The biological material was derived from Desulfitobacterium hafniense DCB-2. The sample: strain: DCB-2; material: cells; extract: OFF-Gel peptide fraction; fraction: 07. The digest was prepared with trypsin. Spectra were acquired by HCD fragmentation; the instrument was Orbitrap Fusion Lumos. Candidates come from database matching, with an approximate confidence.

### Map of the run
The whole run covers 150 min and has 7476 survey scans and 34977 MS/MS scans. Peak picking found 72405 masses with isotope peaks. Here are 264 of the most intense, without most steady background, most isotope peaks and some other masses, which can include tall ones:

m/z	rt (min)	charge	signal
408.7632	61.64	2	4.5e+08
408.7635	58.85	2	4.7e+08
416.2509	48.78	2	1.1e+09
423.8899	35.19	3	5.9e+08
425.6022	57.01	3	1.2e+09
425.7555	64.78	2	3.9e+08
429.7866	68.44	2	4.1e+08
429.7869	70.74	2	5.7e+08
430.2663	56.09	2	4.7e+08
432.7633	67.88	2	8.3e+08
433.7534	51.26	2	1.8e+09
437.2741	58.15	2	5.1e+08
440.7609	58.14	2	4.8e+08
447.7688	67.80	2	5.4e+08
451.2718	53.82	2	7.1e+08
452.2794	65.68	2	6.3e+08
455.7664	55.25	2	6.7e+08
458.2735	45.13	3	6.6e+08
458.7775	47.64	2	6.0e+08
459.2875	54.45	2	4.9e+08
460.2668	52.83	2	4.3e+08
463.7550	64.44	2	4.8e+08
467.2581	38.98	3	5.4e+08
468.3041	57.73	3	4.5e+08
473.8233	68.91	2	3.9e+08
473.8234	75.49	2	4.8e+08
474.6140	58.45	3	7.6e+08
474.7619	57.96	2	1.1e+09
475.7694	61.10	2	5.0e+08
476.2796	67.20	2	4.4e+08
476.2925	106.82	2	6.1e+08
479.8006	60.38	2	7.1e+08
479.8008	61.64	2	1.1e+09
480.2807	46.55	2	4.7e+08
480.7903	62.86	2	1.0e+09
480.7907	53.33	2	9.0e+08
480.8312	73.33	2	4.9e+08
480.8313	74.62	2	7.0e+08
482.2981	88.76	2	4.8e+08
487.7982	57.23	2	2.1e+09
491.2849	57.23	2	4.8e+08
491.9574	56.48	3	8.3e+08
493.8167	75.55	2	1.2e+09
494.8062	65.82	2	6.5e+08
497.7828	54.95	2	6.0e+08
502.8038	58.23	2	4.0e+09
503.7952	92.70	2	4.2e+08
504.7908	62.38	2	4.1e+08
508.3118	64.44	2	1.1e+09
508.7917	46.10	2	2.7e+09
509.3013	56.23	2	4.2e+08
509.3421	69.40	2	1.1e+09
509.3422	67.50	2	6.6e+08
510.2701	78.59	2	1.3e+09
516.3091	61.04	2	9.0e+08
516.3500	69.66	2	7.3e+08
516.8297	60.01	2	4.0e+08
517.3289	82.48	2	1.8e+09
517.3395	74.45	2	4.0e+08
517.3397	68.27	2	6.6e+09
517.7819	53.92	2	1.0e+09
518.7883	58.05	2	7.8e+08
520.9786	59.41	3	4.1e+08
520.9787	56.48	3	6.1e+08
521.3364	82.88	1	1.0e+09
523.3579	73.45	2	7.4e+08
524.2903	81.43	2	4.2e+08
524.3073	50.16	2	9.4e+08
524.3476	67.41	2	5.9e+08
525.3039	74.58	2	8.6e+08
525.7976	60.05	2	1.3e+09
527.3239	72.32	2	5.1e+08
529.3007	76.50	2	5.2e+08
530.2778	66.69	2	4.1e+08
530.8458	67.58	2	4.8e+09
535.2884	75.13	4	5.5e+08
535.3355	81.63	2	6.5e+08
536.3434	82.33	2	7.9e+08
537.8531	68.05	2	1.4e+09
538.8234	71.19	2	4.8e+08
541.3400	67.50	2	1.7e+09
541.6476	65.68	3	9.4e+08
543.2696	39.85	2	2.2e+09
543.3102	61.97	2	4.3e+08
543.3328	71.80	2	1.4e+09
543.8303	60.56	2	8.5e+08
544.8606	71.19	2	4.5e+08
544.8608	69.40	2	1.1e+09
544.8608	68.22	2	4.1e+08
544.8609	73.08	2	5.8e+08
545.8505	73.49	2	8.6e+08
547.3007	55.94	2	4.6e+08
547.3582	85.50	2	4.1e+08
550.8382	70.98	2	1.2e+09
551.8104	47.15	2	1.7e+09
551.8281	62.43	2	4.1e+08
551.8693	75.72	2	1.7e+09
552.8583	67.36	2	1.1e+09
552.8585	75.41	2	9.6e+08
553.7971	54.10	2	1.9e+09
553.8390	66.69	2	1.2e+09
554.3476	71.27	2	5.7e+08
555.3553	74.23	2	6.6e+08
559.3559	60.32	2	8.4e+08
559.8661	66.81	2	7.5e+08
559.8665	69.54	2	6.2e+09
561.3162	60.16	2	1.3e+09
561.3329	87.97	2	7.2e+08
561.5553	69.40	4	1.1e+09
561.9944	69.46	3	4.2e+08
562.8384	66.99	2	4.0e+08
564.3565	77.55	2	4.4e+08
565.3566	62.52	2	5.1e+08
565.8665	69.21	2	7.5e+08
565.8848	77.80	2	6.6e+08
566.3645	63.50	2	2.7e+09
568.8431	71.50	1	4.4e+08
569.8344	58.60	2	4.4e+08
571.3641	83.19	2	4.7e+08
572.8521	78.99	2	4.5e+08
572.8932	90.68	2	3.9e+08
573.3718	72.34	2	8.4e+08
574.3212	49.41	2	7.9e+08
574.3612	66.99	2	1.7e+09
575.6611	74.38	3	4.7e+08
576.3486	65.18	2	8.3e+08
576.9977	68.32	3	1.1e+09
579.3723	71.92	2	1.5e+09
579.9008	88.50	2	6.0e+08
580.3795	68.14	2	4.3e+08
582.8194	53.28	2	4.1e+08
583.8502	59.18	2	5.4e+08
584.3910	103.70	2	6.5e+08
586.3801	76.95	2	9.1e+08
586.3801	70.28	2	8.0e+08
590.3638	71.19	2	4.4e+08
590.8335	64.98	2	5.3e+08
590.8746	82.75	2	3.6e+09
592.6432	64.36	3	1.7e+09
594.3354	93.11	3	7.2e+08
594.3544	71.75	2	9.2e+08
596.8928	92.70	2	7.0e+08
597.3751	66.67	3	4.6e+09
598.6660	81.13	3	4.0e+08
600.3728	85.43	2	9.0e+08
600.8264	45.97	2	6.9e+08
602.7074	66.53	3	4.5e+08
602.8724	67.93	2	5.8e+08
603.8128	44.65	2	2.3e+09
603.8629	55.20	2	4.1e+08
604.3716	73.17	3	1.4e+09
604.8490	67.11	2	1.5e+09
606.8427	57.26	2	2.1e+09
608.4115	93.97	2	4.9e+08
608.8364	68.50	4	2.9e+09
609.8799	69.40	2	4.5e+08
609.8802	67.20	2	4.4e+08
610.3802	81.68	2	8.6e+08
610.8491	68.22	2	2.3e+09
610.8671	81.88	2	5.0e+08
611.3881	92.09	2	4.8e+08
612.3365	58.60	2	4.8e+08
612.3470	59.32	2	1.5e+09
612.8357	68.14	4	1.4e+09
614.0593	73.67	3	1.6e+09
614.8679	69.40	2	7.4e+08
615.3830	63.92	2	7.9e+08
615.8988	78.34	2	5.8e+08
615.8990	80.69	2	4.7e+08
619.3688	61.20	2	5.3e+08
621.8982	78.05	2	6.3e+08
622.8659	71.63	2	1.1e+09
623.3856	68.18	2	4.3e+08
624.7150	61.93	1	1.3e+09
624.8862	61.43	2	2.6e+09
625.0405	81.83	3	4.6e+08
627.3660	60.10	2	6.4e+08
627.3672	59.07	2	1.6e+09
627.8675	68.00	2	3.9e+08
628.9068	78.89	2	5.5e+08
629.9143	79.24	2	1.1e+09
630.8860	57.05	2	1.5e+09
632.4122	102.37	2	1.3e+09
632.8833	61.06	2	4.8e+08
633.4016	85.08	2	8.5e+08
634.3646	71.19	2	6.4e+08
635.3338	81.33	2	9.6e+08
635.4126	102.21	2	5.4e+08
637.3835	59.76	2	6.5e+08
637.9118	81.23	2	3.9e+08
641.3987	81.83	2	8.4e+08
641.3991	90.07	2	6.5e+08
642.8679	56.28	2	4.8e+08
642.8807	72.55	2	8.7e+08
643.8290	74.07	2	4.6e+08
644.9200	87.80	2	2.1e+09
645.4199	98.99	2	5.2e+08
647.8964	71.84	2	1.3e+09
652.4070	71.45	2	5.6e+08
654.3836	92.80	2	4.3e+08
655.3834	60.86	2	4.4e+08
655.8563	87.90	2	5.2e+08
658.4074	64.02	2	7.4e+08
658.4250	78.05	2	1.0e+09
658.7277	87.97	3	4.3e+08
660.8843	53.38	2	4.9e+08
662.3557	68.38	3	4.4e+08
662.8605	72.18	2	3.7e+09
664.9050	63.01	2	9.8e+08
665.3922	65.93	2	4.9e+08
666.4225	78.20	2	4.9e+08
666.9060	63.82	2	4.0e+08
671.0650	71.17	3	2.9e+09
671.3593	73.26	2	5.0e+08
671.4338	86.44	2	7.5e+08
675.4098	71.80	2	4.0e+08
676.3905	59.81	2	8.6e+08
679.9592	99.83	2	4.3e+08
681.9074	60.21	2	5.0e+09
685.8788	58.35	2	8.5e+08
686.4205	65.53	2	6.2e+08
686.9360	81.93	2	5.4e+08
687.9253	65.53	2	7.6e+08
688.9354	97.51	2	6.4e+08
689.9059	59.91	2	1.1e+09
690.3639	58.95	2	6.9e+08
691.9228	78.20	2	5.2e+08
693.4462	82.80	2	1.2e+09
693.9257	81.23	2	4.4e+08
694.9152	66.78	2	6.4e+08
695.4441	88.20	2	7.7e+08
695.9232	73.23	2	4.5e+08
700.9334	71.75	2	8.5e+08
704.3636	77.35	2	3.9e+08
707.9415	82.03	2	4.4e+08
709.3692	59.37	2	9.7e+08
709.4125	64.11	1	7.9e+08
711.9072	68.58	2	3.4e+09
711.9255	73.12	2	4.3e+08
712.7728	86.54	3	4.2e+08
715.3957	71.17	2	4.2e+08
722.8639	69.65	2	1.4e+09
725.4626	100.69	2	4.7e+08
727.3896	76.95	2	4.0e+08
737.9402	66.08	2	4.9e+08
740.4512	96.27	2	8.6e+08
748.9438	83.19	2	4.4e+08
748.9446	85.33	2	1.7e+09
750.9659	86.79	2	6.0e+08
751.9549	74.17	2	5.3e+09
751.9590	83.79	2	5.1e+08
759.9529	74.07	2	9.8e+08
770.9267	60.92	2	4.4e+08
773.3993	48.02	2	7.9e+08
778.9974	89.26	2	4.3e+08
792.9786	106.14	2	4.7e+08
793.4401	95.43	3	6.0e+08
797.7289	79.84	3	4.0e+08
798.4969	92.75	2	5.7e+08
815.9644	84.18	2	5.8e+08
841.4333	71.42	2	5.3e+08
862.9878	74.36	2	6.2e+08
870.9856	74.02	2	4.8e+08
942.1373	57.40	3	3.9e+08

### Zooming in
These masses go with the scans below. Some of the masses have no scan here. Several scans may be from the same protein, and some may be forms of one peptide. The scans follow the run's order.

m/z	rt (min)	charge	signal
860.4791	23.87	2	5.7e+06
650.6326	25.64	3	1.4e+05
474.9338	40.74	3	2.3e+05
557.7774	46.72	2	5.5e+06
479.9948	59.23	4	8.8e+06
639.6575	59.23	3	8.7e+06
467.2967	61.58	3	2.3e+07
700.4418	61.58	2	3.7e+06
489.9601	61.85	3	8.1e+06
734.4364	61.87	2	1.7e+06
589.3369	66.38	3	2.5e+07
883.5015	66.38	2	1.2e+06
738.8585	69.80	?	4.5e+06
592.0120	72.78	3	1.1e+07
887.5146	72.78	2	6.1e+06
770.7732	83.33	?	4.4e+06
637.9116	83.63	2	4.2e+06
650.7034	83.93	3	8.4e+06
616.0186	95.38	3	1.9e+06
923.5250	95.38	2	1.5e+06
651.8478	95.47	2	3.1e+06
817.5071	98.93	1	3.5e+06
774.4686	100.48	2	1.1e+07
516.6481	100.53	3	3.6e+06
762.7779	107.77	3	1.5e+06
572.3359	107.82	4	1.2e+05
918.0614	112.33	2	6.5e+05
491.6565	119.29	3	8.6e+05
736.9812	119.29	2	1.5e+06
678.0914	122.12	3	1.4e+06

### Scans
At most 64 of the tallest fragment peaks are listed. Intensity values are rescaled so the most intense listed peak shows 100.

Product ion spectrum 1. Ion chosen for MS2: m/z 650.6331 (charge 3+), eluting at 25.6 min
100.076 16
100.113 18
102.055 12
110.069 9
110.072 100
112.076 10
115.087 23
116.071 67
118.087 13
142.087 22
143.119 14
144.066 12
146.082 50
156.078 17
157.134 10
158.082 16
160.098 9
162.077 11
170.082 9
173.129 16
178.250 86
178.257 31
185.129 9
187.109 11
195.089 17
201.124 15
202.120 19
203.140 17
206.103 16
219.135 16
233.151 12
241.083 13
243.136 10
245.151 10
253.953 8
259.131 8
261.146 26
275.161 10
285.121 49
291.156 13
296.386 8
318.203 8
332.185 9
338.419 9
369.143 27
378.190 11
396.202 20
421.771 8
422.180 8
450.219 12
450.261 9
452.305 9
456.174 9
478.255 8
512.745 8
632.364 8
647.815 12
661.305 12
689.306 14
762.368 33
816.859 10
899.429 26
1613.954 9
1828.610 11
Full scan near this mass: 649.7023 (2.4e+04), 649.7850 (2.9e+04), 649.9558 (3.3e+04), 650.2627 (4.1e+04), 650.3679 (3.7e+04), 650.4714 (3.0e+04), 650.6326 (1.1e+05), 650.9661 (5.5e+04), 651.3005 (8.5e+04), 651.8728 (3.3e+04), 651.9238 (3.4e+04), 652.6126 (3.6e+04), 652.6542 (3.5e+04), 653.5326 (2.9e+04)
Identified fragments: no assignments
Proposed sequence: unidentified

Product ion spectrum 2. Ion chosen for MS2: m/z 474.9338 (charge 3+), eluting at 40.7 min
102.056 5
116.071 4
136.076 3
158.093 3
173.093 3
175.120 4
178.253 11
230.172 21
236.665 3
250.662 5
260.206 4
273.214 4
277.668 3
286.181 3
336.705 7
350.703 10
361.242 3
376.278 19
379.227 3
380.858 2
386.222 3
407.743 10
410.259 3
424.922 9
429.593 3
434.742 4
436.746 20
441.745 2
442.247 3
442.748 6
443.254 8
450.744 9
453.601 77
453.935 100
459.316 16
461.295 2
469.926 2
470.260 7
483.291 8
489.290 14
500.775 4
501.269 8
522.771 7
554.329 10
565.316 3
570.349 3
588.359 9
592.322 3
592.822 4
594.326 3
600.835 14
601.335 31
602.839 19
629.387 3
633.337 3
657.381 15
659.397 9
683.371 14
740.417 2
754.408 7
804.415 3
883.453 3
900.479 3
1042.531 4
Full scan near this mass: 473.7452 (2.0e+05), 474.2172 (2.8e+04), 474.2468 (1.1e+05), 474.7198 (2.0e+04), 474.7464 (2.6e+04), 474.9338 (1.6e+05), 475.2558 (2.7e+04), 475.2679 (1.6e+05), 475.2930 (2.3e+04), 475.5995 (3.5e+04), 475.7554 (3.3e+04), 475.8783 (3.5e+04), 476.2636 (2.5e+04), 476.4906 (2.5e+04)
Identified fragments: {"376.278": "y1", "250.662": "b2++", "286.181": "b3++", "350.703": "b4++", "386.222": "b5++", "900.479": "b6", "450.744": "b6++", "459.316": "y2-CH4SO", "588.359": "y3-CH4SO", "659.397": "y4-CH4SO", "483.291": "b2-NH3", "554.329": "b3-NH3", "277.668": "b3-NH3++", "683.371": "b4-NH3", "754.408": "b5-NH3", "883.453": "b6-NH3", "453.601": "precursor-CH4SO+++", "102.056": "immonium E", "230.172": "intact tag", "453.935": "precursor-CH4SO+++ isotope"}
Proposed sequence: [TMT6plex]-NRAEAEM[Oxidation]K[TMT6plex] - firm, 99%

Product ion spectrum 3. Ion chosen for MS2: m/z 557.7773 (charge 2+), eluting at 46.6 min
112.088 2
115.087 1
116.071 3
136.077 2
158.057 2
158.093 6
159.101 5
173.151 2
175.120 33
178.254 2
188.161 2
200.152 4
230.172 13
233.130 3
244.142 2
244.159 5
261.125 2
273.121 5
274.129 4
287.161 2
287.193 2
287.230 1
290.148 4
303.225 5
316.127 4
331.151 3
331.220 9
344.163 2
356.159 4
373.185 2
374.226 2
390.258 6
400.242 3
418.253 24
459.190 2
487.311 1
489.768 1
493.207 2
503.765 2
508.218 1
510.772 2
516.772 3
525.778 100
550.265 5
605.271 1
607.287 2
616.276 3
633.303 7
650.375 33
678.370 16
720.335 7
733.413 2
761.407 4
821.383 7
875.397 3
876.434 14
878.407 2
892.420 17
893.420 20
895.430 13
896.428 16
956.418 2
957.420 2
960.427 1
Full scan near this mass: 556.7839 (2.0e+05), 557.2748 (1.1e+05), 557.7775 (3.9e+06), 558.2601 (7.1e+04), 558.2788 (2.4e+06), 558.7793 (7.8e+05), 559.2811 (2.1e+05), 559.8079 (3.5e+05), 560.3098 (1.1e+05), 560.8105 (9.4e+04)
Identified fragments: {"175.120": "y1", "290.148": "y2", "331.220": "b1", "418.253": "b2", "678.370": "b4", "158.093": "y1-NH3", "273.121": "y2-NH3", "373.185": "y3-CH4SO", "633.303": "y5-CH4SO", "720.335": "y6-CH4SO", "400.242": "b2-H2O", "761.407": "b5-CH4SO", "876.434": "b6-CH4SO", "303.225": "a1", "390.258": "a2", "487.311": "a3", "650.375": "a4", "525.778": "precursor-CH4SO++", "112.088": "immonium R-NH3", "136.077": "immonium Y", "230.172": "intact tag"}
Proposed sequence: [TMT6plex]-TSPYM[Oxidation]DR - firm, 99%

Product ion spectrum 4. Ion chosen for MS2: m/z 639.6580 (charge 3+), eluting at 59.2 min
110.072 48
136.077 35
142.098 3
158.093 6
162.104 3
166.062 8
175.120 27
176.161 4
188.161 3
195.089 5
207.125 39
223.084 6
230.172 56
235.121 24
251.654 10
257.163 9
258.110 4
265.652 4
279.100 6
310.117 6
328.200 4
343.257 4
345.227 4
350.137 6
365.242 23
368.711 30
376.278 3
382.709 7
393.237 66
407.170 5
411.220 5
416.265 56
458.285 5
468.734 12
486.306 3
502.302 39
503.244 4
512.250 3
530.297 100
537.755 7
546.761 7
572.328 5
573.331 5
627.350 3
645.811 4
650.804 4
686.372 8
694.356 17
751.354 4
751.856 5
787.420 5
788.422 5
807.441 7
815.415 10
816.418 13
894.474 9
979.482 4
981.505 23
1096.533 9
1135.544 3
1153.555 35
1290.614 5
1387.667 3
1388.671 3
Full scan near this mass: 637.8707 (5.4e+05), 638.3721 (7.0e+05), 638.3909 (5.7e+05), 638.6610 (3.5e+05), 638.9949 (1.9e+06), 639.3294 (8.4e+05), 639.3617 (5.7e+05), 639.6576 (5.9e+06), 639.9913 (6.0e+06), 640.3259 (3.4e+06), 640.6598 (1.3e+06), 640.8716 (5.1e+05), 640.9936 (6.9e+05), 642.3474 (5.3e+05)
Identified fragments: {"175.120": "y1", "345.227": "y3", "416.265": "y4", "694.356": "y6", "807.441": "y7", "894.474": "y8", "981.505": "y9", "1096.533": "y10", "1153.555": "y11", "1290.614": "y12", "645.811": "y12++", "1387.667": "y13", "393.237": "b1", "530.297": "b2", "265.652": "b2++", "627.350": "b3", "382.709": "b4++", "411.220": "b5++", "468.734": "b6++", "512.250": "b7++", "751.354": "b11++", "158.093": "y1-NH3", "257.163": "y2-NH3", "328.200": "y3-NH3", "1135.544": "y11-H2O", "503.244": "b7-H2O++", "546.761": "b8-H2O++", "365.242": "a1", "502.302": "a2", "195.089": "internal HG", "207.125": "internal HP-CO", "235.121": "internal HP", "258.110": "internal DAA", "279.100": "internal YD", "310.117": "internal HGD", "350.137": "internal YDA", "407.170": "internal PHGD", "110.072": "immonium H", "136.077": "immonium Y", "230.172": "intact tag", "751.856": "b11++ isotope", "1388.671": "y13 isotope"}
Proposed sequence: [TMT6plex]-YHPHGDSSIYDAAVR - firm, 99%

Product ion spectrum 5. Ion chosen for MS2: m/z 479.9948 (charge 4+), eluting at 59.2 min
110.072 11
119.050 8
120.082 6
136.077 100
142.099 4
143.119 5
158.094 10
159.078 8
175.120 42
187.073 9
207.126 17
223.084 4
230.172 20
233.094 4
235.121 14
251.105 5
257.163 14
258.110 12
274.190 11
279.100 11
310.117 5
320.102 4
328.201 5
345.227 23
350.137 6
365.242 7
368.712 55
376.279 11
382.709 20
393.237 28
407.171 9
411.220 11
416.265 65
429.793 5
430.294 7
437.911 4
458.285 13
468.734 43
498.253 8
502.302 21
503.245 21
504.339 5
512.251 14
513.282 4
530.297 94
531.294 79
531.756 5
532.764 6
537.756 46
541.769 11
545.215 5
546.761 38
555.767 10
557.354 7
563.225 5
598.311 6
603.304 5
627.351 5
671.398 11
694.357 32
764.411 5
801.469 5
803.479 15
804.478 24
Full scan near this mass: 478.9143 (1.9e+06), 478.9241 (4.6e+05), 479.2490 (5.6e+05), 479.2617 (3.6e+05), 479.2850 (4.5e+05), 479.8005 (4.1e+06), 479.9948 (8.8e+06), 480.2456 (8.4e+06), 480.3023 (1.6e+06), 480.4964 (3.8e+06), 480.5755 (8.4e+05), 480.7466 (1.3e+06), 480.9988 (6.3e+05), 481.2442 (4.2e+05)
The same neutral mass as scan 4, in a different charge state and at about the same time. Shared peaks include scan 4's b4++, b5++, b6++, b7++, y1, y3, y4 and y6.
Identified fragments: {"175.120": "y1", "274.190": "y2", "345.227": "y3", "416.265": "y4", "531.294": "y5", "694.357": "y6", "393.237": "b1", "530.297": "b2", "627.351": "b3", "764.411": "b4", "382.709": "b4++", "411.220": "b5++", "468.734": "b6++", "512.251": "b7++", "555.767": "b8++", "158.094": "y1-NH3", "257.163": "y2-NH3", "328.201": "y3-NH3", "513.282": "y5-H2O", "503.245": "b7-H2O++", "546.761": "b8-H2O++", "603.304": "b9-H2O++", "365.242": "a1", "502.302": "a2", "159.078": "internal DA-CO", "187.073": "internal DA", "207.126": "internal HP-CO", "235.121": "internal HP", "251.105": "internal YD-CO", "258.110": "internal DAA", "279.100": "internal YD", "310.117": "internal HGD", "350.137": "internal YDA", "407.171": "internal PHGD", "110.072": "immonium H", "136.077": "immonium Y", "230.172": "intact tag"}
Proposed sequence: [TMT6plex]-YHPHGDSSIYDAAVR - firm, 99%

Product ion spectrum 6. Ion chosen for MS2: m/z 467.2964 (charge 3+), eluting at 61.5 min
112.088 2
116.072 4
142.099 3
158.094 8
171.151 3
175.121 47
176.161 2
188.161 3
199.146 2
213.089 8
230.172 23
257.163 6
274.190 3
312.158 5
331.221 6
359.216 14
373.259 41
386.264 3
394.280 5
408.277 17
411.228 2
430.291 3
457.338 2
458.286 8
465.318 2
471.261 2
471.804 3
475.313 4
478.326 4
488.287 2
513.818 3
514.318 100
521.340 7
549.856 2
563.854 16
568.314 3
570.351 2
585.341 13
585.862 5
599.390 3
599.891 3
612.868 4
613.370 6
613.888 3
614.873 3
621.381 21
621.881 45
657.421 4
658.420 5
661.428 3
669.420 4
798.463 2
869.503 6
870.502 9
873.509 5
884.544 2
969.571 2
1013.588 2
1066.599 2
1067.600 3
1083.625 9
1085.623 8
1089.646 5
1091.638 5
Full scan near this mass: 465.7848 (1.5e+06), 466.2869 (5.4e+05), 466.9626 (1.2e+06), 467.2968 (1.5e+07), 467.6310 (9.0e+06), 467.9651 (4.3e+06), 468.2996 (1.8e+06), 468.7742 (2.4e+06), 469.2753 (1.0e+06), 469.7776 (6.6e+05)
Identified fragments: {"175.121": "y1", "274.190": "y2", "373.259": "y3", "488.287": "y4", "585.341": "y5", "471.804": "y6++", "521.340": "y7++", "359.216": "b1", "458.286": "b2", "408.277": "b3++", "514.318": "b5++", "563.854": "b6++", "158.094": "y1-NH3", "257.163": "y2-NH3", "471.261": "y4-NH3", "568.314": "y5-NH3", "331.221": "a1", "430.291": "a2", "171.151": "internal VV-CO", "199.146": "internal VV", "213.089": "internal PD", "312.158": "internal PDV", "411.228": "internal PDVV", "457.338": "internal VK[TMT6plex]", "570.351": "internal K[TMT6plex]PD", "669.420": "internal VK[TMT6plex]PD", "112.088": "immonium R-NH3", "230.172": "intact tag"}
Proposed sequence: [TMT6plex]-EVK[TMT6plex]PDVVR - firm, 99%

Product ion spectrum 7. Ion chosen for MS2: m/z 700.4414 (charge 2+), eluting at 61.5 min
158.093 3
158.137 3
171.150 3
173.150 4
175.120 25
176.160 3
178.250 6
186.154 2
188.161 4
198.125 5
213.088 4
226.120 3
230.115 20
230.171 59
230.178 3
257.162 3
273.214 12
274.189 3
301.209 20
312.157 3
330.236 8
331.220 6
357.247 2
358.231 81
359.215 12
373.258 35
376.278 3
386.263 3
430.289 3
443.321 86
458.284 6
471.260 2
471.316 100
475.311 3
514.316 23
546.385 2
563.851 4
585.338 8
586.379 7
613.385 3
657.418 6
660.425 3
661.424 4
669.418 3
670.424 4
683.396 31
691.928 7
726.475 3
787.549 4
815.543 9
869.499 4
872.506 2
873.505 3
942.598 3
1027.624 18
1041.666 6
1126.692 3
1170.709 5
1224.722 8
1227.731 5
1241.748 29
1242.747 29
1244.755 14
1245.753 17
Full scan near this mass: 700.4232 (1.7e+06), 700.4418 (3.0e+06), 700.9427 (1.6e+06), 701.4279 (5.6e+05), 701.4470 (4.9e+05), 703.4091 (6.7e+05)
Same neutral mass as scan 6, at another charge and at about the same time. Recurring here: that scan's b1, b2, b5++, b6++, y1, y2, y3 and y5.
Identified fragments: {"175.120": "y1", "274.189": "y2", "373.258": "y3", "585.338": "y5", "942.598": "y6", "1041.666": "y7", "359.215": "b1", "458.284": "b2", "815.543": "b3", "1027.624": "b5", "514.316": "b5++", "1126.692": "b6", "563.851": "b6++", "613.385": "b7++", "158.093": "y1-NH3", "257.162": "y2-NH3", "471.260": "y4-NH3", "331.220": "a1", "430.289": "a2", "787.549": "a3", "691.928": "precursor-NH3++", "312.157": "internal PDV", "669.418": "internal VK[TMT6plex]PD", "230.171": "intact tag"}
Proposed sequence: [TMT6plex]-EVK[TMT6plex]PDVVR - firm, 99%

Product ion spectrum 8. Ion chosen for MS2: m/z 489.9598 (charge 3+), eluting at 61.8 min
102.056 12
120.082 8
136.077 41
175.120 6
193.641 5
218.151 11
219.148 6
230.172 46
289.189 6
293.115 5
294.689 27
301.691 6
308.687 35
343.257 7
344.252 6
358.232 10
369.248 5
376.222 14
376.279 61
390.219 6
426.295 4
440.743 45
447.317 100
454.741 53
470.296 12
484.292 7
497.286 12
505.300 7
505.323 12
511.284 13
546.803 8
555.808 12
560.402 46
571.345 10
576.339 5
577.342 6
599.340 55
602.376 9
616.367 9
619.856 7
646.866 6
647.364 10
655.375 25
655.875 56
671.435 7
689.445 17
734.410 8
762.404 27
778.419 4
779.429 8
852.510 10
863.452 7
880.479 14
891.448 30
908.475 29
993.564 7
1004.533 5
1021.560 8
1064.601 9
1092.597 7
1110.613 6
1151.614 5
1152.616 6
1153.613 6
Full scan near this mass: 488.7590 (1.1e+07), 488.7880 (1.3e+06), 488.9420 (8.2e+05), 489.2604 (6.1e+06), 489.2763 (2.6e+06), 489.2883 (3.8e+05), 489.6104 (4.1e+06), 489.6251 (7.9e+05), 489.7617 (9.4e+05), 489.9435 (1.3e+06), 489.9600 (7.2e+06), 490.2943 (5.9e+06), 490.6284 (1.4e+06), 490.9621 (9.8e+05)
Identified fragments: {"376.279": "y1", "447.317": "y2", "560.402": "y3", "689.445": "y4", "852.510": "y5", "193.641": "b1++", "616.367": "b3", "308.687": "b3++", "779.429": "b4", "390.219": "b4++", "908.475": "b5", "454.741": "b5++", "1021.560": "b6", "511.284": "b6++", "1092.597": "b7", "546.803": "b7++", "671.435": "y4-H2O", "470.296": "b2-NH3", "599.340": "b3-NH3", "762.404": "b4-NH3", "891.448": "b5-NH3", "1004.533": "b6-NH3", "880.479": "a5", "993.564": "a6", "1064.601": "a7", "293.115": "internal EY", "102.056": "immonium E", "136.077": "immonium Y", "230.172": "intact tag"}
Proposed sequence: [TMT6plex]-RTEYELAK[TMT6plex] - firm, 99%

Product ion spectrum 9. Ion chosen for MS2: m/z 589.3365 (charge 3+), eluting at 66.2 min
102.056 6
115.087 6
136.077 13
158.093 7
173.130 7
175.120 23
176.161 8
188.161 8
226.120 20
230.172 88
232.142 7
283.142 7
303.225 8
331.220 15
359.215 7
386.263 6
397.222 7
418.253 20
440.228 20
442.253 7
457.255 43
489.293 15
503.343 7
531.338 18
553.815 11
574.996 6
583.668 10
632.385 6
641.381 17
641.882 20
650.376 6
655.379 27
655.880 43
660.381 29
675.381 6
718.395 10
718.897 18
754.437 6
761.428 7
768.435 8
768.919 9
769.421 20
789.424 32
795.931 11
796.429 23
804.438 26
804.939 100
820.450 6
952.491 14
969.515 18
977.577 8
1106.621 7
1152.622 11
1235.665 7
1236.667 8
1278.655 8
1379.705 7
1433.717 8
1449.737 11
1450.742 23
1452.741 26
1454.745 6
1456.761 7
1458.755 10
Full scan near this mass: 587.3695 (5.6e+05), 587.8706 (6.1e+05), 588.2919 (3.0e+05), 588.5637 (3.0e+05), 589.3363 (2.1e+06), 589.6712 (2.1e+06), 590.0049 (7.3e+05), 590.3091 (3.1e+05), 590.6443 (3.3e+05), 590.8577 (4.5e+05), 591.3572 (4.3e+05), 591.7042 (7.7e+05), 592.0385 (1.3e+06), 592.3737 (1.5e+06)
Identified fragments: {"175.120": "y1", "232.142": "y2", "457.255": "y4", "977.577": "y6", "489.293": "y6++", "1106.621": "y7", "553.815": "y7++", "1235.665": "y8", "718.395": "y10++", "331.220": "b1", "418.253": "b2", "531.338": "b3", "660.381": "b4", "789.424": "b5", "952.491": "b6", "655.379": "b7++", "158.093": "y1-NH3", "440.228": "y4-NH3", "303.225": "a1", "503.343": "a3", "632.385": "a4", "761.428": "a5", "283.142": "internal PQG", "650.376": "internal EYK[TMT6plex]", "102.056": "immonium E", "136.077": "immonium Y", "230.172": "intact tag", "1236.667": "y8 isotope"}
Proposed sequence: [TMT6plex]-TSLEEYK[TMT6plex]PQGR - firm, 99%

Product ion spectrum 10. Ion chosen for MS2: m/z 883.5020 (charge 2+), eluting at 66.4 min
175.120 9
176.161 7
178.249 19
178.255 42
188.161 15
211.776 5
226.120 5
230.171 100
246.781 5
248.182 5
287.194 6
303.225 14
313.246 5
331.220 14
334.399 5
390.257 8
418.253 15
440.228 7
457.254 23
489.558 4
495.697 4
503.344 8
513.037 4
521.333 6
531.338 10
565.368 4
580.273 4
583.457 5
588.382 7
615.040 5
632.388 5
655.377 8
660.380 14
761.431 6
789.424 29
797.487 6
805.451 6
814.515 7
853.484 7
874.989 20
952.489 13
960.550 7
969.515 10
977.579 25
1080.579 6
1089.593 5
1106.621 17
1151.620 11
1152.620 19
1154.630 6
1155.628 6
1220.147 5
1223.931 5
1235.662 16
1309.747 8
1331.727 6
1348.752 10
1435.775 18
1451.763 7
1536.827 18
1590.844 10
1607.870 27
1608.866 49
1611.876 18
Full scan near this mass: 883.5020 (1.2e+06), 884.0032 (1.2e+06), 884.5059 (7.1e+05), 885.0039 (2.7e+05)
The same neutral mass as scan 9, in a different charge state and at about the same time. Shared peaks include that scan's b5, b6, b7++, y1, y4, y6, y7 and y8.
Identified fragments: {"175.120": "y1", "457.254": "y4", "814.515": "y5", "977.579": "y6", "1106.621": "y7", "1235.662": "y8", "1348.752": "y9", "1435.775": "y10", "331.220": "b1", "418.253": "b2", "531.338": "b3", "660.380": "b4", "789.424": "b5", "952.489": "b6", "1309.747": "b7", "655.377": "b7++", "440.228": "y4-NH3", "797.487": "y5-NH3", "960.550": "y6-NH3", "1089.593": "y7-NH3", "1331.727": "y9-NH3", "303.225": "a1", "390.257": "a2", "503.344": "a3", "632.388": "a4", "761.431": "a5", "874.989": "precursor-NH3++", "230.171": "intact tag"}
Proposed sequence: [TMT6plex]-TSLEEYK[TMT6plex]PQGR - firm, 99%

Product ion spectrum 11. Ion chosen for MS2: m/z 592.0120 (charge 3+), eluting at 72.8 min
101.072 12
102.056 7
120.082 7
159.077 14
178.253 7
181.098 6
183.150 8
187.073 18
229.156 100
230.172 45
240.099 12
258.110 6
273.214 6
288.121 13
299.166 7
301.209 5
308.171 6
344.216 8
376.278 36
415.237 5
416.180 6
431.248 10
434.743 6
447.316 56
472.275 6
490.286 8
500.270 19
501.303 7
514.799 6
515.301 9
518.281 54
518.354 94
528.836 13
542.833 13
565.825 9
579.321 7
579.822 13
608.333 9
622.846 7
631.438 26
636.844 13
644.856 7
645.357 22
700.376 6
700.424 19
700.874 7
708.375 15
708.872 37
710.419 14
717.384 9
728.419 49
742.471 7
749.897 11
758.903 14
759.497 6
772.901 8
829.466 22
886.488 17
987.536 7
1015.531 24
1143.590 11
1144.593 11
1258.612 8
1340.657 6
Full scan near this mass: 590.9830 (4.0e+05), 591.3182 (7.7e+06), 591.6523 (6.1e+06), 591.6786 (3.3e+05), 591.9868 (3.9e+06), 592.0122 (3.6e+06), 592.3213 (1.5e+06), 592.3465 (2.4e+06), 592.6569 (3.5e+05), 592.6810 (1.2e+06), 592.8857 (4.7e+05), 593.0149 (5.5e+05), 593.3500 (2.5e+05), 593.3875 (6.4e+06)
Identified fragments: {"376.278": "y1", "447.316": "y2", "518.354": "y3", "631.438": "y4", "759.497": "y5", "344.216": "b1", "431.248": "b2", "518.281": "b3", "728.419": "b5", "829.466": "b6", "886.488": "b7", "1015.531": "b8", "1143.590": "b9", "742.471": "y5-NH3", "514.799": "y8-H2O++", "515.301": "y8-NH3++", "500.270": "b3-H2O", "490.286": "a3", "700.424": "a5", "987.536": "a8", "159.077": "internal TG", "187.073": "internal GE", "240.099": "internal EQ-H2O", "258.110": "internal EQ", "288.121": "internal TGE", "416.180": "internal TGEQ", "101.072": "immonium Q", "102.056": "immonium E", "230.172": "intact tag", "1144.593": "b9 isotope"}
Proposed sequence: [TMT6plex]-NSSPITGEQIAAK[TMT6plex] - firm, 99%

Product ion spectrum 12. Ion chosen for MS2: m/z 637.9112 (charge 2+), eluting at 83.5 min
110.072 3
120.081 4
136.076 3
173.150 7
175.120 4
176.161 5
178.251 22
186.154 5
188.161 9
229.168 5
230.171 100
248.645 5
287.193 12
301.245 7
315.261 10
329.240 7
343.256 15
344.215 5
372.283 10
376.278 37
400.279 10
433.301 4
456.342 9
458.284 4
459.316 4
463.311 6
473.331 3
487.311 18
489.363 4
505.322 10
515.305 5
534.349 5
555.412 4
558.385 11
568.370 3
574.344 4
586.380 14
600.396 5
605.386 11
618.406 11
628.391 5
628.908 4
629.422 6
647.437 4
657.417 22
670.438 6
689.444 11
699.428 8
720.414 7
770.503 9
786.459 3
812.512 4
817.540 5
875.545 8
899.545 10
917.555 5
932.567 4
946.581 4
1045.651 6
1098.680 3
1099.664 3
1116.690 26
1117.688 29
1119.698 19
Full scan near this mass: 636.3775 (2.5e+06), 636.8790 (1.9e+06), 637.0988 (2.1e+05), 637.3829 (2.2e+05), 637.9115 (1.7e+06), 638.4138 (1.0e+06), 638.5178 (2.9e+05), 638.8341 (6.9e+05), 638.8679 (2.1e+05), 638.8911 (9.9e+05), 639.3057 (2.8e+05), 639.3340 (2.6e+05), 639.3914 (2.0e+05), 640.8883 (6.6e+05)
Identified fragments: {"376.278": "y1", "463.311": "y2", "647.437": "y4", "817.540": "y6", "946.581": "y7", "329.240": "b1", "458.284": "b2", "515.305": "b3", "628.391": "b4", "699.428": "b5", "812.512": "b6", "899.545": "b7", "558.385": "y3-H2O", "629.422": "y4-H2O", "301.245": "a1", "487.311": "a3", "600.396": "a4", "628.908": "precursor-H2O++", "230.171": "intact tag"}
Proposed sequence: [TMT6plex]-VEGLAISK[TMT6plex] - firm, 99%

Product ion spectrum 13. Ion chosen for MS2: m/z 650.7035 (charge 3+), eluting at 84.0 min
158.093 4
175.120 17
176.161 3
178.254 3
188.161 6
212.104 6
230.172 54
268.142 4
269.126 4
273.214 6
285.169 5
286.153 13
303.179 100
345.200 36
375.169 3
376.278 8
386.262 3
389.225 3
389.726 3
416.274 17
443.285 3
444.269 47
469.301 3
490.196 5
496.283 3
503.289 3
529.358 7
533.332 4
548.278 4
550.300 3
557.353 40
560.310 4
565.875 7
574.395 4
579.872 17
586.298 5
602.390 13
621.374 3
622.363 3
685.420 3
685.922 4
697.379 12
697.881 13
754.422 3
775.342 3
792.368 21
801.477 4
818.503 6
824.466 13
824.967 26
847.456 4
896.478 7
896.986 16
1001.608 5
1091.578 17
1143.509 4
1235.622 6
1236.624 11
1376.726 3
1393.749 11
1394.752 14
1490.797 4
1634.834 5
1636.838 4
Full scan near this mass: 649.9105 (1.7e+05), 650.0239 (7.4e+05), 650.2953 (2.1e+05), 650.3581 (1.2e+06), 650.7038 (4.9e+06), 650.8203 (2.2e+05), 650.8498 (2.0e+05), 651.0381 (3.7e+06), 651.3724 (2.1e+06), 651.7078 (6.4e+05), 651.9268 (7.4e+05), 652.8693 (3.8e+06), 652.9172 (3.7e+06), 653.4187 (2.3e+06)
Identified fragments: {"175.120": "y1", "303.179": "y2", "792.368": "y6", "1393.749": "y9", "697.379": "y9++", "345.200": "b1", "444.269": "b2", "557.353": "b3", "801.477": "b5", "579.872": "b6++", "685.420": "b8++", "824.466": "b10++", "158.093": "y1-NH3", "285.169": "y2-H2O", "286.153": "y2-NH3", "775.342": "y6-NH3", "1376.726": "y9-NH3", "416.274": "a2", "529.358": "a3", "212.104": "internal PN", "375.169": "internal PNY", "490.196": "internal PNYD", "602.390": "internal PFK[TMT6plex]", "230.172": "intact tag", "685.922": "b8++ isotope", "697.881": "y9++ isotope", "1394.752": "y9 isotope"}
Proposed sequence: [TMT6plex]-DVIPFK[TMT6plex]PNYDQR - firm, 99%

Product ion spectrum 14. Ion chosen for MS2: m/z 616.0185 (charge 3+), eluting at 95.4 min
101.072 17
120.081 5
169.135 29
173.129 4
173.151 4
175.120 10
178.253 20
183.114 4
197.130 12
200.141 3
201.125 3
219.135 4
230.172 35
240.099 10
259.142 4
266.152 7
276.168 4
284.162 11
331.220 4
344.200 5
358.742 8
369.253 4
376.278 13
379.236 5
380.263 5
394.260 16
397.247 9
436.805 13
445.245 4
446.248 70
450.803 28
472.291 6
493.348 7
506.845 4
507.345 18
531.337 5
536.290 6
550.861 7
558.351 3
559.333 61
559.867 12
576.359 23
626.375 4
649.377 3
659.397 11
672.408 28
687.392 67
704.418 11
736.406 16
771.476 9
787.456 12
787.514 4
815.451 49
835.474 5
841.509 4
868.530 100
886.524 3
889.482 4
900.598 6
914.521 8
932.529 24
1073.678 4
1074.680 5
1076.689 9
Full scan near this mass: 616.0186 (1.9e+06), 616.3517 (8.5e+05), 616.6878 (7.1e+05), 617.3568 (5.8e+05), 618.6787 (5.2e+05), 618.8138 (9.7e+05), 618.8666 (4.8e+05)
Identified fragments: {"175.120": "y1", "276.168": "y2", "536.290": "y4", "649.377": "y5", "736.406": "y6", "835.474": "y7", "932.529": "y8", "331.220": "b1", "446.248": "b2", "559.333": "b3", "687.392": "b4", "815.451": "b5", "914.521": "b6", "259.142": "y2-NH3", "472.291": "y4-CH4SO", "672.408": "y6-CH4SO", "771.476": "y7-CH4SO", "868.530": "y8-CH4SO", "531.337": "a3", "659.397": "a4", "787.456": "a5", "886.524": "a6", "266.152": "internal PVS-H2O", "284.162": "internal PVS", "397.247": "internal PVSI", "101.072": "immonium Q", "230.172": "intact tag"}
Proposed sequence: [TMT6plex]-TDLQQVPVSIIM[Oxidation]TR - firm, 99%

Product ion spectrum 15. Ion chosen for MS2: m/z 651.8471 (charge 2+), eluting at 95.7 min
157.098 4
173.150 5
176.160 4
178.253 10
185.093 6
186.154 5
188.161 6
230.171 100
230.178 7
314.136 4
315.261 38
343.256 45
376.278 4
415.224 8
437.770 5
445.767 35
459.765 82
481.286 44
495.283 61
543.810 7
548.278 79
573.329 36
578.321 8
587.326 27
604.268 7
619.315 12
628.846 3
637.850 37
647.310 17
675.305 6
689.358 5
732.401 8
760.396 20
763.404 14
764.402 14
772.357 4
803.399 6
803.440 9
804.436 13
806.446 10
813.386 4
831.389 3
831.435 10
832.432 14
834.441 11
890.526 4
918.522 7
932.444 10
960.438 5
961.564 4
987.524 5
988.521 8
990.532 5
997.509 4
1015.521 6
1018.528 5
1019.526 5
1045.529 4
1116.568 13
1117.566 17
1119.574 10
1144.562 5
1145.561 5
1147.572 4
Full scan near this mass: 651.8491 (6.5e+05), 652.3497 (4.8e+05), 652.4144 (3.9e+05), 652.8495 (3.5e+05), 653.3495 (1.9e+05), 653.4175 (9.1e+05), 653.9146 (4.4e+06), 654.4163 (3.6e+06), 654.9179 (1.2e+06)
Identified fragments: no assignments
Proposed sequence: unidentified

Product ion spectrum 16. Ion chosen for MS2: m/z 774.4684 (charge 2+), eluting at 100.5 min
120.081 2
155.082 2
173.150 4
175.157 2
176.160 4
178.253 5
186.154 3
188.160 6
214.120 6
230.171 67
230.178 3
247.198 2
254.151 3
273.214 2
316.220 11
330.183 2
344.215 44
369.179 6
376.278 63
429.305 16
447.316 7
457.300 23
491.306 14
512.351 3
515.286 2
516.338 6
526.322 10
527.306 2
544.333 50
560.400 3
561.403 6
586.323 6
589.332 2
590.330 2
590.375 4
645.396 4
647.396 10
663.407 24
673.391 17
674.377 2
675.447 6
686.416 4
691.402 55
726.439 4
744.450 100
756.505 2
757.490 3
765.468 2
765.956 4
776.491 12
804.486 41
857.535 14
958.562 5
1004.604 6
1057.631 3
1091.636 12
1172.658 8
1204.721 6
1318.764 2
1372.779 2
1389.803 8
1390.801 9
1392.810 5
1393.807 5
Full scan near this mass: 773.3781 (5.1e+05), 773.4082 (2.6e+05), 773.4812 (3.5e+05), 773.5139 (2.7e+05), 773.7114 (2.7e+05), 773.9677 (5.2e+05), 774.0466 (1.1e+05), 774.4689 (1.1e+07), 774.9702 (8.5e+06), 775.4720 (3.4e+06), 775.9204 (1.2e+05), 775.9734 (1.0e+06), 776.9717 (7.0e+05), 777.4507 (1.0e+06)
Identified fragments: {"376.278": "y1", "491.306": "y2", "590.375": "y3", "647.396": "y4", "744.450": "y5", "857.535": "y6", "1004.604": "y7", "1091.636": "y8", "1204.721": "y9", "344.215": "b1", "457.300": "b2", "544.333": "b3", "691.402": "b4", "804.486": "b5", "958.562": "b7", "1057.631": "b8", "1172.658": "b9", "726.439": "y5-H2O", "526.322": "b3-H2O", "527.306": "b3-NH3", "673.391": "b4-H2O", "674.377": "b4-NH3", "316.220": "a1", "429.305": "a2", "516.338": "a3", "663.407": "a4", "776.491": "a5", "765.468": "precursor-H2O++", "765.956": "precursor-NH3++", "155.082": "internal PG", "254.151": "internal PGV", "369.179": "internal PGVD", "120.081": "immonium F", "230.171": "intact tag"}
Proposed sequence: [TMT6plex]-NLSFLPGVDK[TMT6plex] - firm, 99%

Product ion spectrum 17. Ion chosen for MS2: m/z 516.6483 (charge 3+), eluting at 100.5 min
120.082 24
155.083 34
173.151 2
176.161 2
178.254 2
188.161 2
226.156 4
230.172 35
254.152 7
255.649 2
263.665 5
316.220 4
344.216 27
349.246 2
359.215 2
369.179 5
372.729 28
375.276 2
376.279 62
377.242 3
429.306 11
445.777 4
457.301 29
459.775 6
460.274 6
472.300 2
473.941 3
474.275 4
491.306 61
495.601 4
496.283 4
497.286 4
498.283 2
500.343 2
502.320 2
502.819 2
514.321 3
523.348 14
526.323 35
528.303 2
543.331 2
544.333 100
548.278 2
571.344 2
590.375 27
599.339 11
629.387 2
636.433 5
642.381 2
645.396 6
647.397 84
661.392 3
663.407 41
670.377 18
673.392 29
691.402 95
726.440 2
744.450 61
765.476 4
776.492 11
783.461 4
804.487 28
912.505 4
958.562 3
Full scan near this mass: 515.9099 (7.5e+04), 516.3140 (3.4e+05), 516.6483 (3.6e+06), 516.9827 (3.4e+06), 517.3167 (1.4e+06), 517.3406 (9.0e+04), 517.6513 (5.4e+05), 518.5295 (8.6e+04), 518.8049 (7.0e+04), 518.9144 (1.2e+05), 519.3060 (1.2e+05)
Same neutral mass as scan 16, at another charge and at about the same time. The peaks in common include that scan's b4, b5, b7, y1, y2, y3, y4 and y5.
Identified fragments: {"376.279": "y1", "491.306": "y2", "590.375": "y3", "647.397": "y4", "744.450": "y5", "372.729": "y5++", "344.216": "b1", "457.301": "b2", "544.333": "b3", "691.402": "b4", "804.487": "b5", "958.562": "b7", "474.275": "y2-NH3", "629.387": "y4-H2O", "726.440": "y5-H2O", "526.323": "b3-H2O", "673.392": "b4-H2O", "316.220": "a1", "429.306": "a2", "663.407": "a4", "776.492": "a5", "155.083": "internal PG", "254.152": "internal PGV", "369.179": "internal PGVD", "120.082": "immonium F", "230.172": "intact tag"}
Proposed sequence: [TMT6plex]-NLSFLPGVDK[TMT6plex] - firm, 99%

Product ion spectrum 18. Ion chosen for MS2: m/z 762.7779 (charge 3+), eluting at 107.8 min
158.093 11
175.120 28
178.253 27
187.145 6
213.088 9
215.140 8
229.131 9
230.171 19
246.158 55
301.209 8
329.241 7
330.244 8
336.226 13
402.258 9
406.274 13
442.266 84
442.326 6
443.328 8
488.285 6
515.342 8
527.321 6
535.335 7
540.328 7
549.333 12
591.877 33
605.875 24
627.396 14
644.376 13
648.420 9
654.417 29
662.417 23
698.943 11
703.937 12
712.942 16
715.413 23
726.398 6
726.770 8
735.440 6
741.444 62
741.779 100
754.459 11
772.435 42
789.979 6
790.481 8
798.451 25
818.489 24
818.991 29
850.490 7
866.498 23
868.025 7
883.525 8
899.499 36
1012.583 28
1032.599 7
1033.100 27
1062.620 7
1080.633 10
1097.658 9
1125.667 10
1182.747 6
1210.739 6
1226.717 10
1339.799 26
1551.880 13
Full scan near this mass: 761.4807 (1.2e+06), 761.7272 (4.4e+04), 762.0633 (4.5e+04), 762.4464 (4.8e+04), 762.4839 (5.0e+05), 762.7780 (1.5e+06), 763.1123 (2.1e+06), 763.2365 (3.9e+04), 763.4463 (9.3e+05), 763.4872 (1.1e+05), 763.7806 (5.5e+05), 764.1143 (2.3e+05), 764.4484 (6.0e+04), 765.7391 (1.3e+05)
Identified fragments: {"175.120": "y1", "246.158": "y2", "488.285": "y4", "644.376": "y6", "715.413": "y7", "301.209": "b1", "402.258": "b2", "515.342": "b3", "336.226": "b4++", "883.525": "b6", "442.266": "b6++", "1097.658": "b8", "549.333": "b8++", "1210.739": "b9", "605.875": "b9++", "662.417": "b10++", "712.942": "b11++", "850.490": "b14++", "158.093": "y1-NH3", "229.131": "y2-NH3", "798.451": "y8-CH4SO", "899.499": "y9-CH4SO", "1125.667": "y11-CH4SO", "1226.717": "y12-CH4SO", "1339.799": "y13-CH4SO", "1551.880": "y15-CH4SO", "654.417": "b4-NH3", "866.498": "b6-NH3", "1080.633": "b8-NH3", "540.328": "b8-H2O++", "703.937": "b11-H2O++", "1012.583": "b17-NH3++", "1182.747": "a9", "741.444": "precursor-CH4SO+++", "187.145": "internal TL-CO", "213.088": "internal PD", "215.140": "internal TL", "230.171": "intact tag", "741.779": "precursor-CH4SO+++ isotope"}
Proposed sequence: [TMT6plex]-ATLRPDLTILTM[Oxidation]AGVLEAR - firm, 99%

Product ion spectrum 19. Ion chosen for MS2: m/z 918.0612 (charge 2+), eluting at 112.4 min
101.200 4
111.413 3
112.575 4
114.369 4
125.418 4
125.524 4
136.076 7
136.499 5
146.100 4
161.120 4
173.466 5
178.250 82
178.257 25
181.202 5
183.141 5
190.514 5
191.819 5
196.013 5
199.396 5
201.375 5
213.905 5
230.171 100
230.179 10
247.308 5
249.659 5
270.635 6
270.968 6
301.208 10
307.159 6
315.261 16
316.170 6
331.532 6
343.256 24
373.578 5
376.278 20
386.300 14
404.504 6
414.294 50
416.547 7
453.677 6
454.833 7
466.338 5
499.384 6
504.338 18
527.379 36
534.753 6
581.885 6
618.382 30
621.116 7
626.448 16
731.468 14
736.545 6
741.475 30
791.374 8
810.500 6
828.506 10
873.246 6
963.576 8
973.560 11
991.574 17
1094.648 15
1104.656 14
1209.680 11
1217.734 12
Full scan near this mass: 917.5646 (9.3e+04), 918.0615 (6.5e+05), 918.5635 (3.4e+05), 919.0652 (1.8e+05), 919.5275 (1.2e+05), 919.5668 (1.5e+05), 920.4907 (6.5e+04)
Identified fragments: {"376.278": "y1", "504.338": "y2", "618.382": "y3", "731.468": "y4", "1094.648": "y7", "1209.680": "y8", "343.256": "b1", "414.294": "b2", "527.379": "b3", "626.448": "b4", "741.475": "b5", "828.506": "b6", "991.574": "b7", "1104.656": "b8", "1217.734": "b9", "810.500": "b6-H2O", "973.560": "b7-H2O", "315.261": "a1", "386.300": "a2", "499.384": "a3", "963.576": "a7", "136.076": "immonium Y", "230.171": "intact tag"}
Proposed sequence: [TMT6plex]-IALVDSYLLNQK[TMT6plex] - firm, 99%

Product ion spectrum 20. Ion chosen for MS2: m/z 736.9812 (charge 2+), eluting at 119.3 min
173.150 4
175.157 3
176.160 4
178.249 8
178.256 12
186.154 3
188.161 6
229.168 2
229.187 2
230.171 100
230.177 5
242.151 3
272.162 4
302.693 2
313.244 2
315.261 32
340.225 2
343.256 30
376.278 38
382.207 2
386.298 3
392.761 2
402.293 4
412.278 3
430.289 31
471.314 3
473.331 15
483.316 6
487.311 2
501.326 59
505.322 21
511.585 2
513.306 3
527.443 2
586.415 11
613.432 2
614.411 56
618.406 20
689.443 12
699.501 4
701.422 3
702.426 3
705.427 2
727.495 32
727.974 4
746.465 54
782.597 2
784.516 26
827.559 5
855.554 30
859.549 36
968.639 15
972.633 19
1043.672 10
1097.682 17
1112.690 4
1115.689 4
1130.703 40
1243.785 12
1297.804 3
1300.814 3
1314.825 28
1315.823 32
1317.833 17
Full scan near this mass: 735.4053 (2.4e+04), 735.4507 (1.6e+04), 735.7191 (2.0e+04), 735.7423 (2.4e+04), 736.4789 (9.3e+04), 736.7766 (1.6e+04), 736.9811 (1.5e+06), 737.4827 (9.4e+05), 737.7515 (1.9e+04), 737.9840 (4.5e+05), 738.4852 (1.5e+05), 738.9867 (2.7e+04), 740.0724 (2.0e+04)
Identified fragments: {"376.278": "y1", "505.322": "y2", "618.406": "y3", "689.443": "y4", "746.465": "y5", "859.549": "y6", "972.633": "y7", "1043.672": "y8", "1130.703": "y9", "343.256": "b1", "430.289": "b2", "501.326": "b3", "614.411": "b4", "727.495": "b5", "784.516": "b6", "855.554": "b7", "968.639": "b8", "1097.682": "b9", "487.311": "y2-H2O", "1112.690": "y9-H2O", "412.278": "b2-H2O", "483.316": "b3-H2O", "315.261": "a1", "402.293": "a2", "473.331": "a3", "586.415": "a4", "699.501": "a5", "827.559": "a7", "727.974": "precursor-H2O++", "242.151": "internal LGA", "272.162": "internal SAL", "230.171": "intact tag"}
Proposed sequence: [TMT6plex]-ISALLGALEK[TMT6plex] - firm, 99%

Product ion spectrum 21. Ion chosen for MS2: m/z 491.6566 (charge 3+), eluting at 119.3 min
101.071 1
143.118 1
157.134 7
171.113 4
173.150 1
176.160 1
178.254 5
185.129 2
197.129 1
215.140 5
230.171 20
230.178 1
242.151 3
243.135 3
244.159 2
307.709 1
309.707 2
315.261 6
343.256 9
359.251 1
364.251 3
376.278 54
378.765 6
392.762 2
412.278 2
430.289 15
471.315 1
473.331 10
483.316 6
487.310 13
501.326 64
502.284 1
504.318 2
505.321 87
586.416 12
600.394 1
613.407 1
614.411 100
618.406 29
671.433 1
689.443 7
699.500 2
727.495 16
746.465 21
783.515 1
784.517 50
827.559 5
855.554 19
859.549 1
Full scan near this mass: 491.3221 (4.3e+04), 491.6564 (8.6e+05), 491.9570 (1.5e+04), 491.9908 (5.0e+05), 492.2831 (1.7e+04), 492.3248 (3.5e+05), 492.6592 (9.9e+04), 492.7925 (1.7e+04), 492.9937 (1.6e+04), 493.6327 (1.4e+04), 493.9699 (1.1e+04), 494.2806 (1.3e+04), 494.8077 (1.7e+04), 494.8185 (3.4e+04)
The same neutral mass as scan 20, in a different charge state and at about the same time. Shared peaks include scan 20's b6, b7, y1, y2, y3, y4, y5 and y6.
Identified fragments: {"376.278": "y1", "505.321": "y2", "618.406": "y3", "309.707": "y3++", "689.443": "y4", "746.465": "y5", "859.549": "y6", "343.256": "b1", "430.289": "b2", "501.326": "b3", "614.411": "b4", "727.495": "b5", "784.517": "b6", "855.554": "b7", "359.251": "y1-NH3", "487.310": "y2-H2O", "244.159": "y2-H2O++", "600.394": "y3-H2O", "671.433": "y4-H2O", "412.278": "b2-H2O", "483.316": "b3-H2O", "315.261": "a1", "473.331": "a3", "586.416": "a4", "699.500": "a5", "827.559": "a7", "143.118": "internal LG-CO", "157.134": "internal AL-CO", "171.113": "internal LG", "185.129": "internal AL", "215.140": "internal LE-CO", "242.151": "internal LGA", "243.135": "internal LE", "230.171": "intact tag"}
Proposed sequence: [TMT6plex]-ISALLGALEK[TMT6plex] - firm, 99%

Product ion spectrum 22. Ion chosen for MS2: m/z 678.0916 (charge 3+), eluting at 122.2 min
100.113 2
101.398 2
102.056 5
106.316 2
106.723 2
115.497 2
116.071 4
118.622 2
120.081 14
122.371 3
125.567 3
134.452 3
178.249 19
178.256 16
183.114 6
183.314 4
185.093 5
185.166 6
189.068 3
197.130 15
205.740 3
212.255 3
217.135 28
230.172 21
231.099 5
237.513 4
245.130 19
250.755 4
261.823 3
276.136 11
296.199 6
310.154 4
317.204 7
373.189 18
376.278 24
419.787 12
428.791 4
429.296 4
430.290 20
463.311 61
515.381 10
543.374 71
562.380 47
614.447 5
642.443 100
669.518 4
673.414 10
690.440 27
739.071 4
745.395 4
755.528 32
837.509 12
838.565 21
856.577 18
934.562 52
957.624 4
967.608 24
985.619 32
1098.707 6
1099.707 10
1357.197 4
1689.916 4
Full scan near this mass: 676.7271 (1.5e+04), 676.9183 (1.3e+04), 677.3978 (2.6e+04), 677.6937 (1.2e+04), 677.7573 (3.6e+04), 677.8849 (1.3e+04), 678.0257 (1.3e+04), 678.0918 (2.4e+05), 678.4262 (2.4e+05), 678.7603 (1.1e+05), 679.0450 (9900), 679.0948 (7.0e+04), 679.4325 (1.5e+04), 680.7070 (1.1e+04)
Identified fragments: {"376.278": "y1", "463.311": "y2", "562.380": "y3", "690.440": "y4", "837.509": "y5", "934.562": "y6", "317.204": "b1", "430.290": "b2", "543.374": "b3", "642.443": "b4", "755.528": "b5", "856.577": "b6", "985.619": "b7", "1098.707": "b8", "673.414": "y4-NH3", "838.565": "b6-H2O", "967.608": "b7-H2O", "515.381": "a3", "614.447": "a4", "957.624": "a7", "217.135": "internal PF-CO", "231.099": "internal TE", "245.130": "internal PF", "276.136": "internal FQ", "373.189": "internal PFQ", "102.056": "immonium E", "120.081": "immonium F", "230.172": "intact tag"}
Proposed sequence: [TMT6plex]-SLIVITEIPFQVSK[TMT6plex] - firm, 99%

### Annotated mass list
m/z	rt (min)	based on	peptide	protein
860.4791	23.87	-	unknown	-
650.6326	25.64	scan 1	unknown	-
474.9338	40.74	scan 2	[TMT6plex]-NRAEAEM[Oxidation]K[TMT6plex]	Transcriptional regulator, MarR family (B8FTF6)
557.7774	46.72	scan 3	[TMT6plex]-TSPYM[Oxidation]DR	Helix-turn-helix type 11 domain protein (B8FUI9)
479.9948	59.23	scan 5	[TMT6plex]-YHPHGDSSIYDAAVR	DNA topoisomerase (ATP-hydrolyzing) (B8FW91)
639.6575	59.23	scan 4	[TMT6plex]-YHPHGDSSIYDAAVR	DNA topoisomerase (ATP-hydrolyzing) (B8FW91)
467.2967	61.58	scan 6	[TMT6plex]-EVK[TMT6plex]PDVVR	Phosphoesterase RecJ domain protein (B8FR04)
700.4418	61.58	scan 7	[TMT6plex]-EVK[TMT6plex]PDVVR	Phosphoesterase RecJ domain protein (B8FR04)
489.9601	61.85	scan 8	[TMT6plex]-RTEYELAK[TMT6plex]	DNA topoisomerase (ATP-hydrolyzing) (B8FW91)
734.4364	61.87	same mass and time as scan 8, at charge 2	[TMT6plex]-RTEYELAK[TMT6plex]	DNA topoisomerase (ATP-hydrolyzing) (B8FW91)
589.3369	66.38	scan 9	[TMT6plex]-TSLEEYK[TMT6plex]PQGR	DNA topoisomerase (ATP-hydrolyzing) (B8FW91)
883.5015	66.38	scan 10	[TMT6plex]-TSLEEYK[TMT6plex]PQGR	DNA topoisomerase (ATP-hydrolyzing) (B8FW91)
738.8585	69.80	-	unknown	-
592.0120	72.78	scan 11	[TMT6plex]-NSSPITGEQIAAK[TMT6plex]	Helix-turn-helix type 11 domain protein (B8FUI9)
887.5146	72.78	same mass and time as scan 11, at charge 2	[TMT6plex]-NSSPITGEQIAAK[TMT6plex]	Helix-turn-helix type 11 domain protein (B8FUI9)
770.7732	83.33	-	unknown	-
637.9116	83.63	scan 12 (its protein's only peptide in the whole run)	[TMT6plex]-VEGLAISK[TMT6plex]	Uncharacterized protein (B8FRC5) (rests on one peptide)
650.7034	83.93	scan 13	[TMT6plex]-DVIPFK[TMT6plex]PNYDQR	DNA topoisomerase (ATP-hydrolyzing) (B8FW91)
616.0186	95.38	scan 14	[TMT6plex]-TDLQQVPVSIIM[Oxidation]TR	Helix-turn-helix type 11 domain protein (B8FUI9)
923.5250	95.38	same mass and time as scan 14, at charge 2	[TMT6plex]-TDLQQVPVSIIM[Oxidation]TR	Helix-turn-helix type 11 domain protein (B8FUI9)
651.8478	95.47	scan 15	unknown	-
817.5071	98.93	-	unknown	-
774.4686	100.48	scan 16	[TMT6plex]-NLSFLPGVDK[TMT6plex]	Phosphoesterase RecJ domain protein (B8FR04)
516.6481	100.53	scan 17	[TMT6plex]-NLSFLPGVDK[TMT6plex]	Phosphoesterase RecJ domain protein (B8FR04)
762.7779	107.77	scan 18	[TMT6plex]-ATLRPDLTILTM[Oxidation]AGVLEAR	Helix-turn-helix type 11 domain protein (B8FUI9)
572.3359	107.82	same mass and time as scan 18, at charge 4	[TMT6plex]-ATLRPDLTILTM[Oxidation]AGVLEAR	Helix-turn-helix type 11 domain protein (B8FUI9)
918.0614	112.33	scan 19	[TMT6plex]-IALVDSYLLNQK[TMT6plex]	Putative gluconeogenesis factor (B8FXW5)
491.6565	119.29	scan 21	[TMT6plex]-ISALLGALEK[TMT6plex]	Transcriptional regulator, MarR family (B8FTF6)
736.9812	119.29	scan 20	[TMT6plex]-ISALLGALEK[TMT6plex]	Transcriptional regulator, MarR family (B8FTF6)
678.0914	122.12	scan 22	[TMT6plex]-SLIVITEIPFQVSK[TMT6plex]	DNA topoisomerase (ATP-hydrolyzing) (B8FW91)

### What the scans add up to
- Scans 2, 20 and 21: 2 peptides of Transcriptional regulator, MarR family (Dhaf_2360, B8FTF6). These scans cover residues 72-81 and 107-114 of its 160 residues.
- Scans 3, 11, 14 and 18: 4 peptides of Helix-turn-helix type 11 domain protein (Dhaf_4253, B8FUI9). These scans cover residues 16-28, 34-52, 65-71 and 134-147 of its 215 residues.
- Scans 4, 5, 8, 9, 10, 13 and 22: 5 peptides of DNA topoisomerase (ATP-hydrolyzing) (Dhaf_2677, B8FW91). These scans cover residues 77-91, 141-152, 256-269, 365-372 and 724-734 of its 808 residues.
- Scans 6, 7, 16 and 17: 2 peptides of Phosphoesterase RecJ domain protein (Dhaf_3674, B8FR04). These scans cover residues 60-69 and 263-270 of its 326 residues.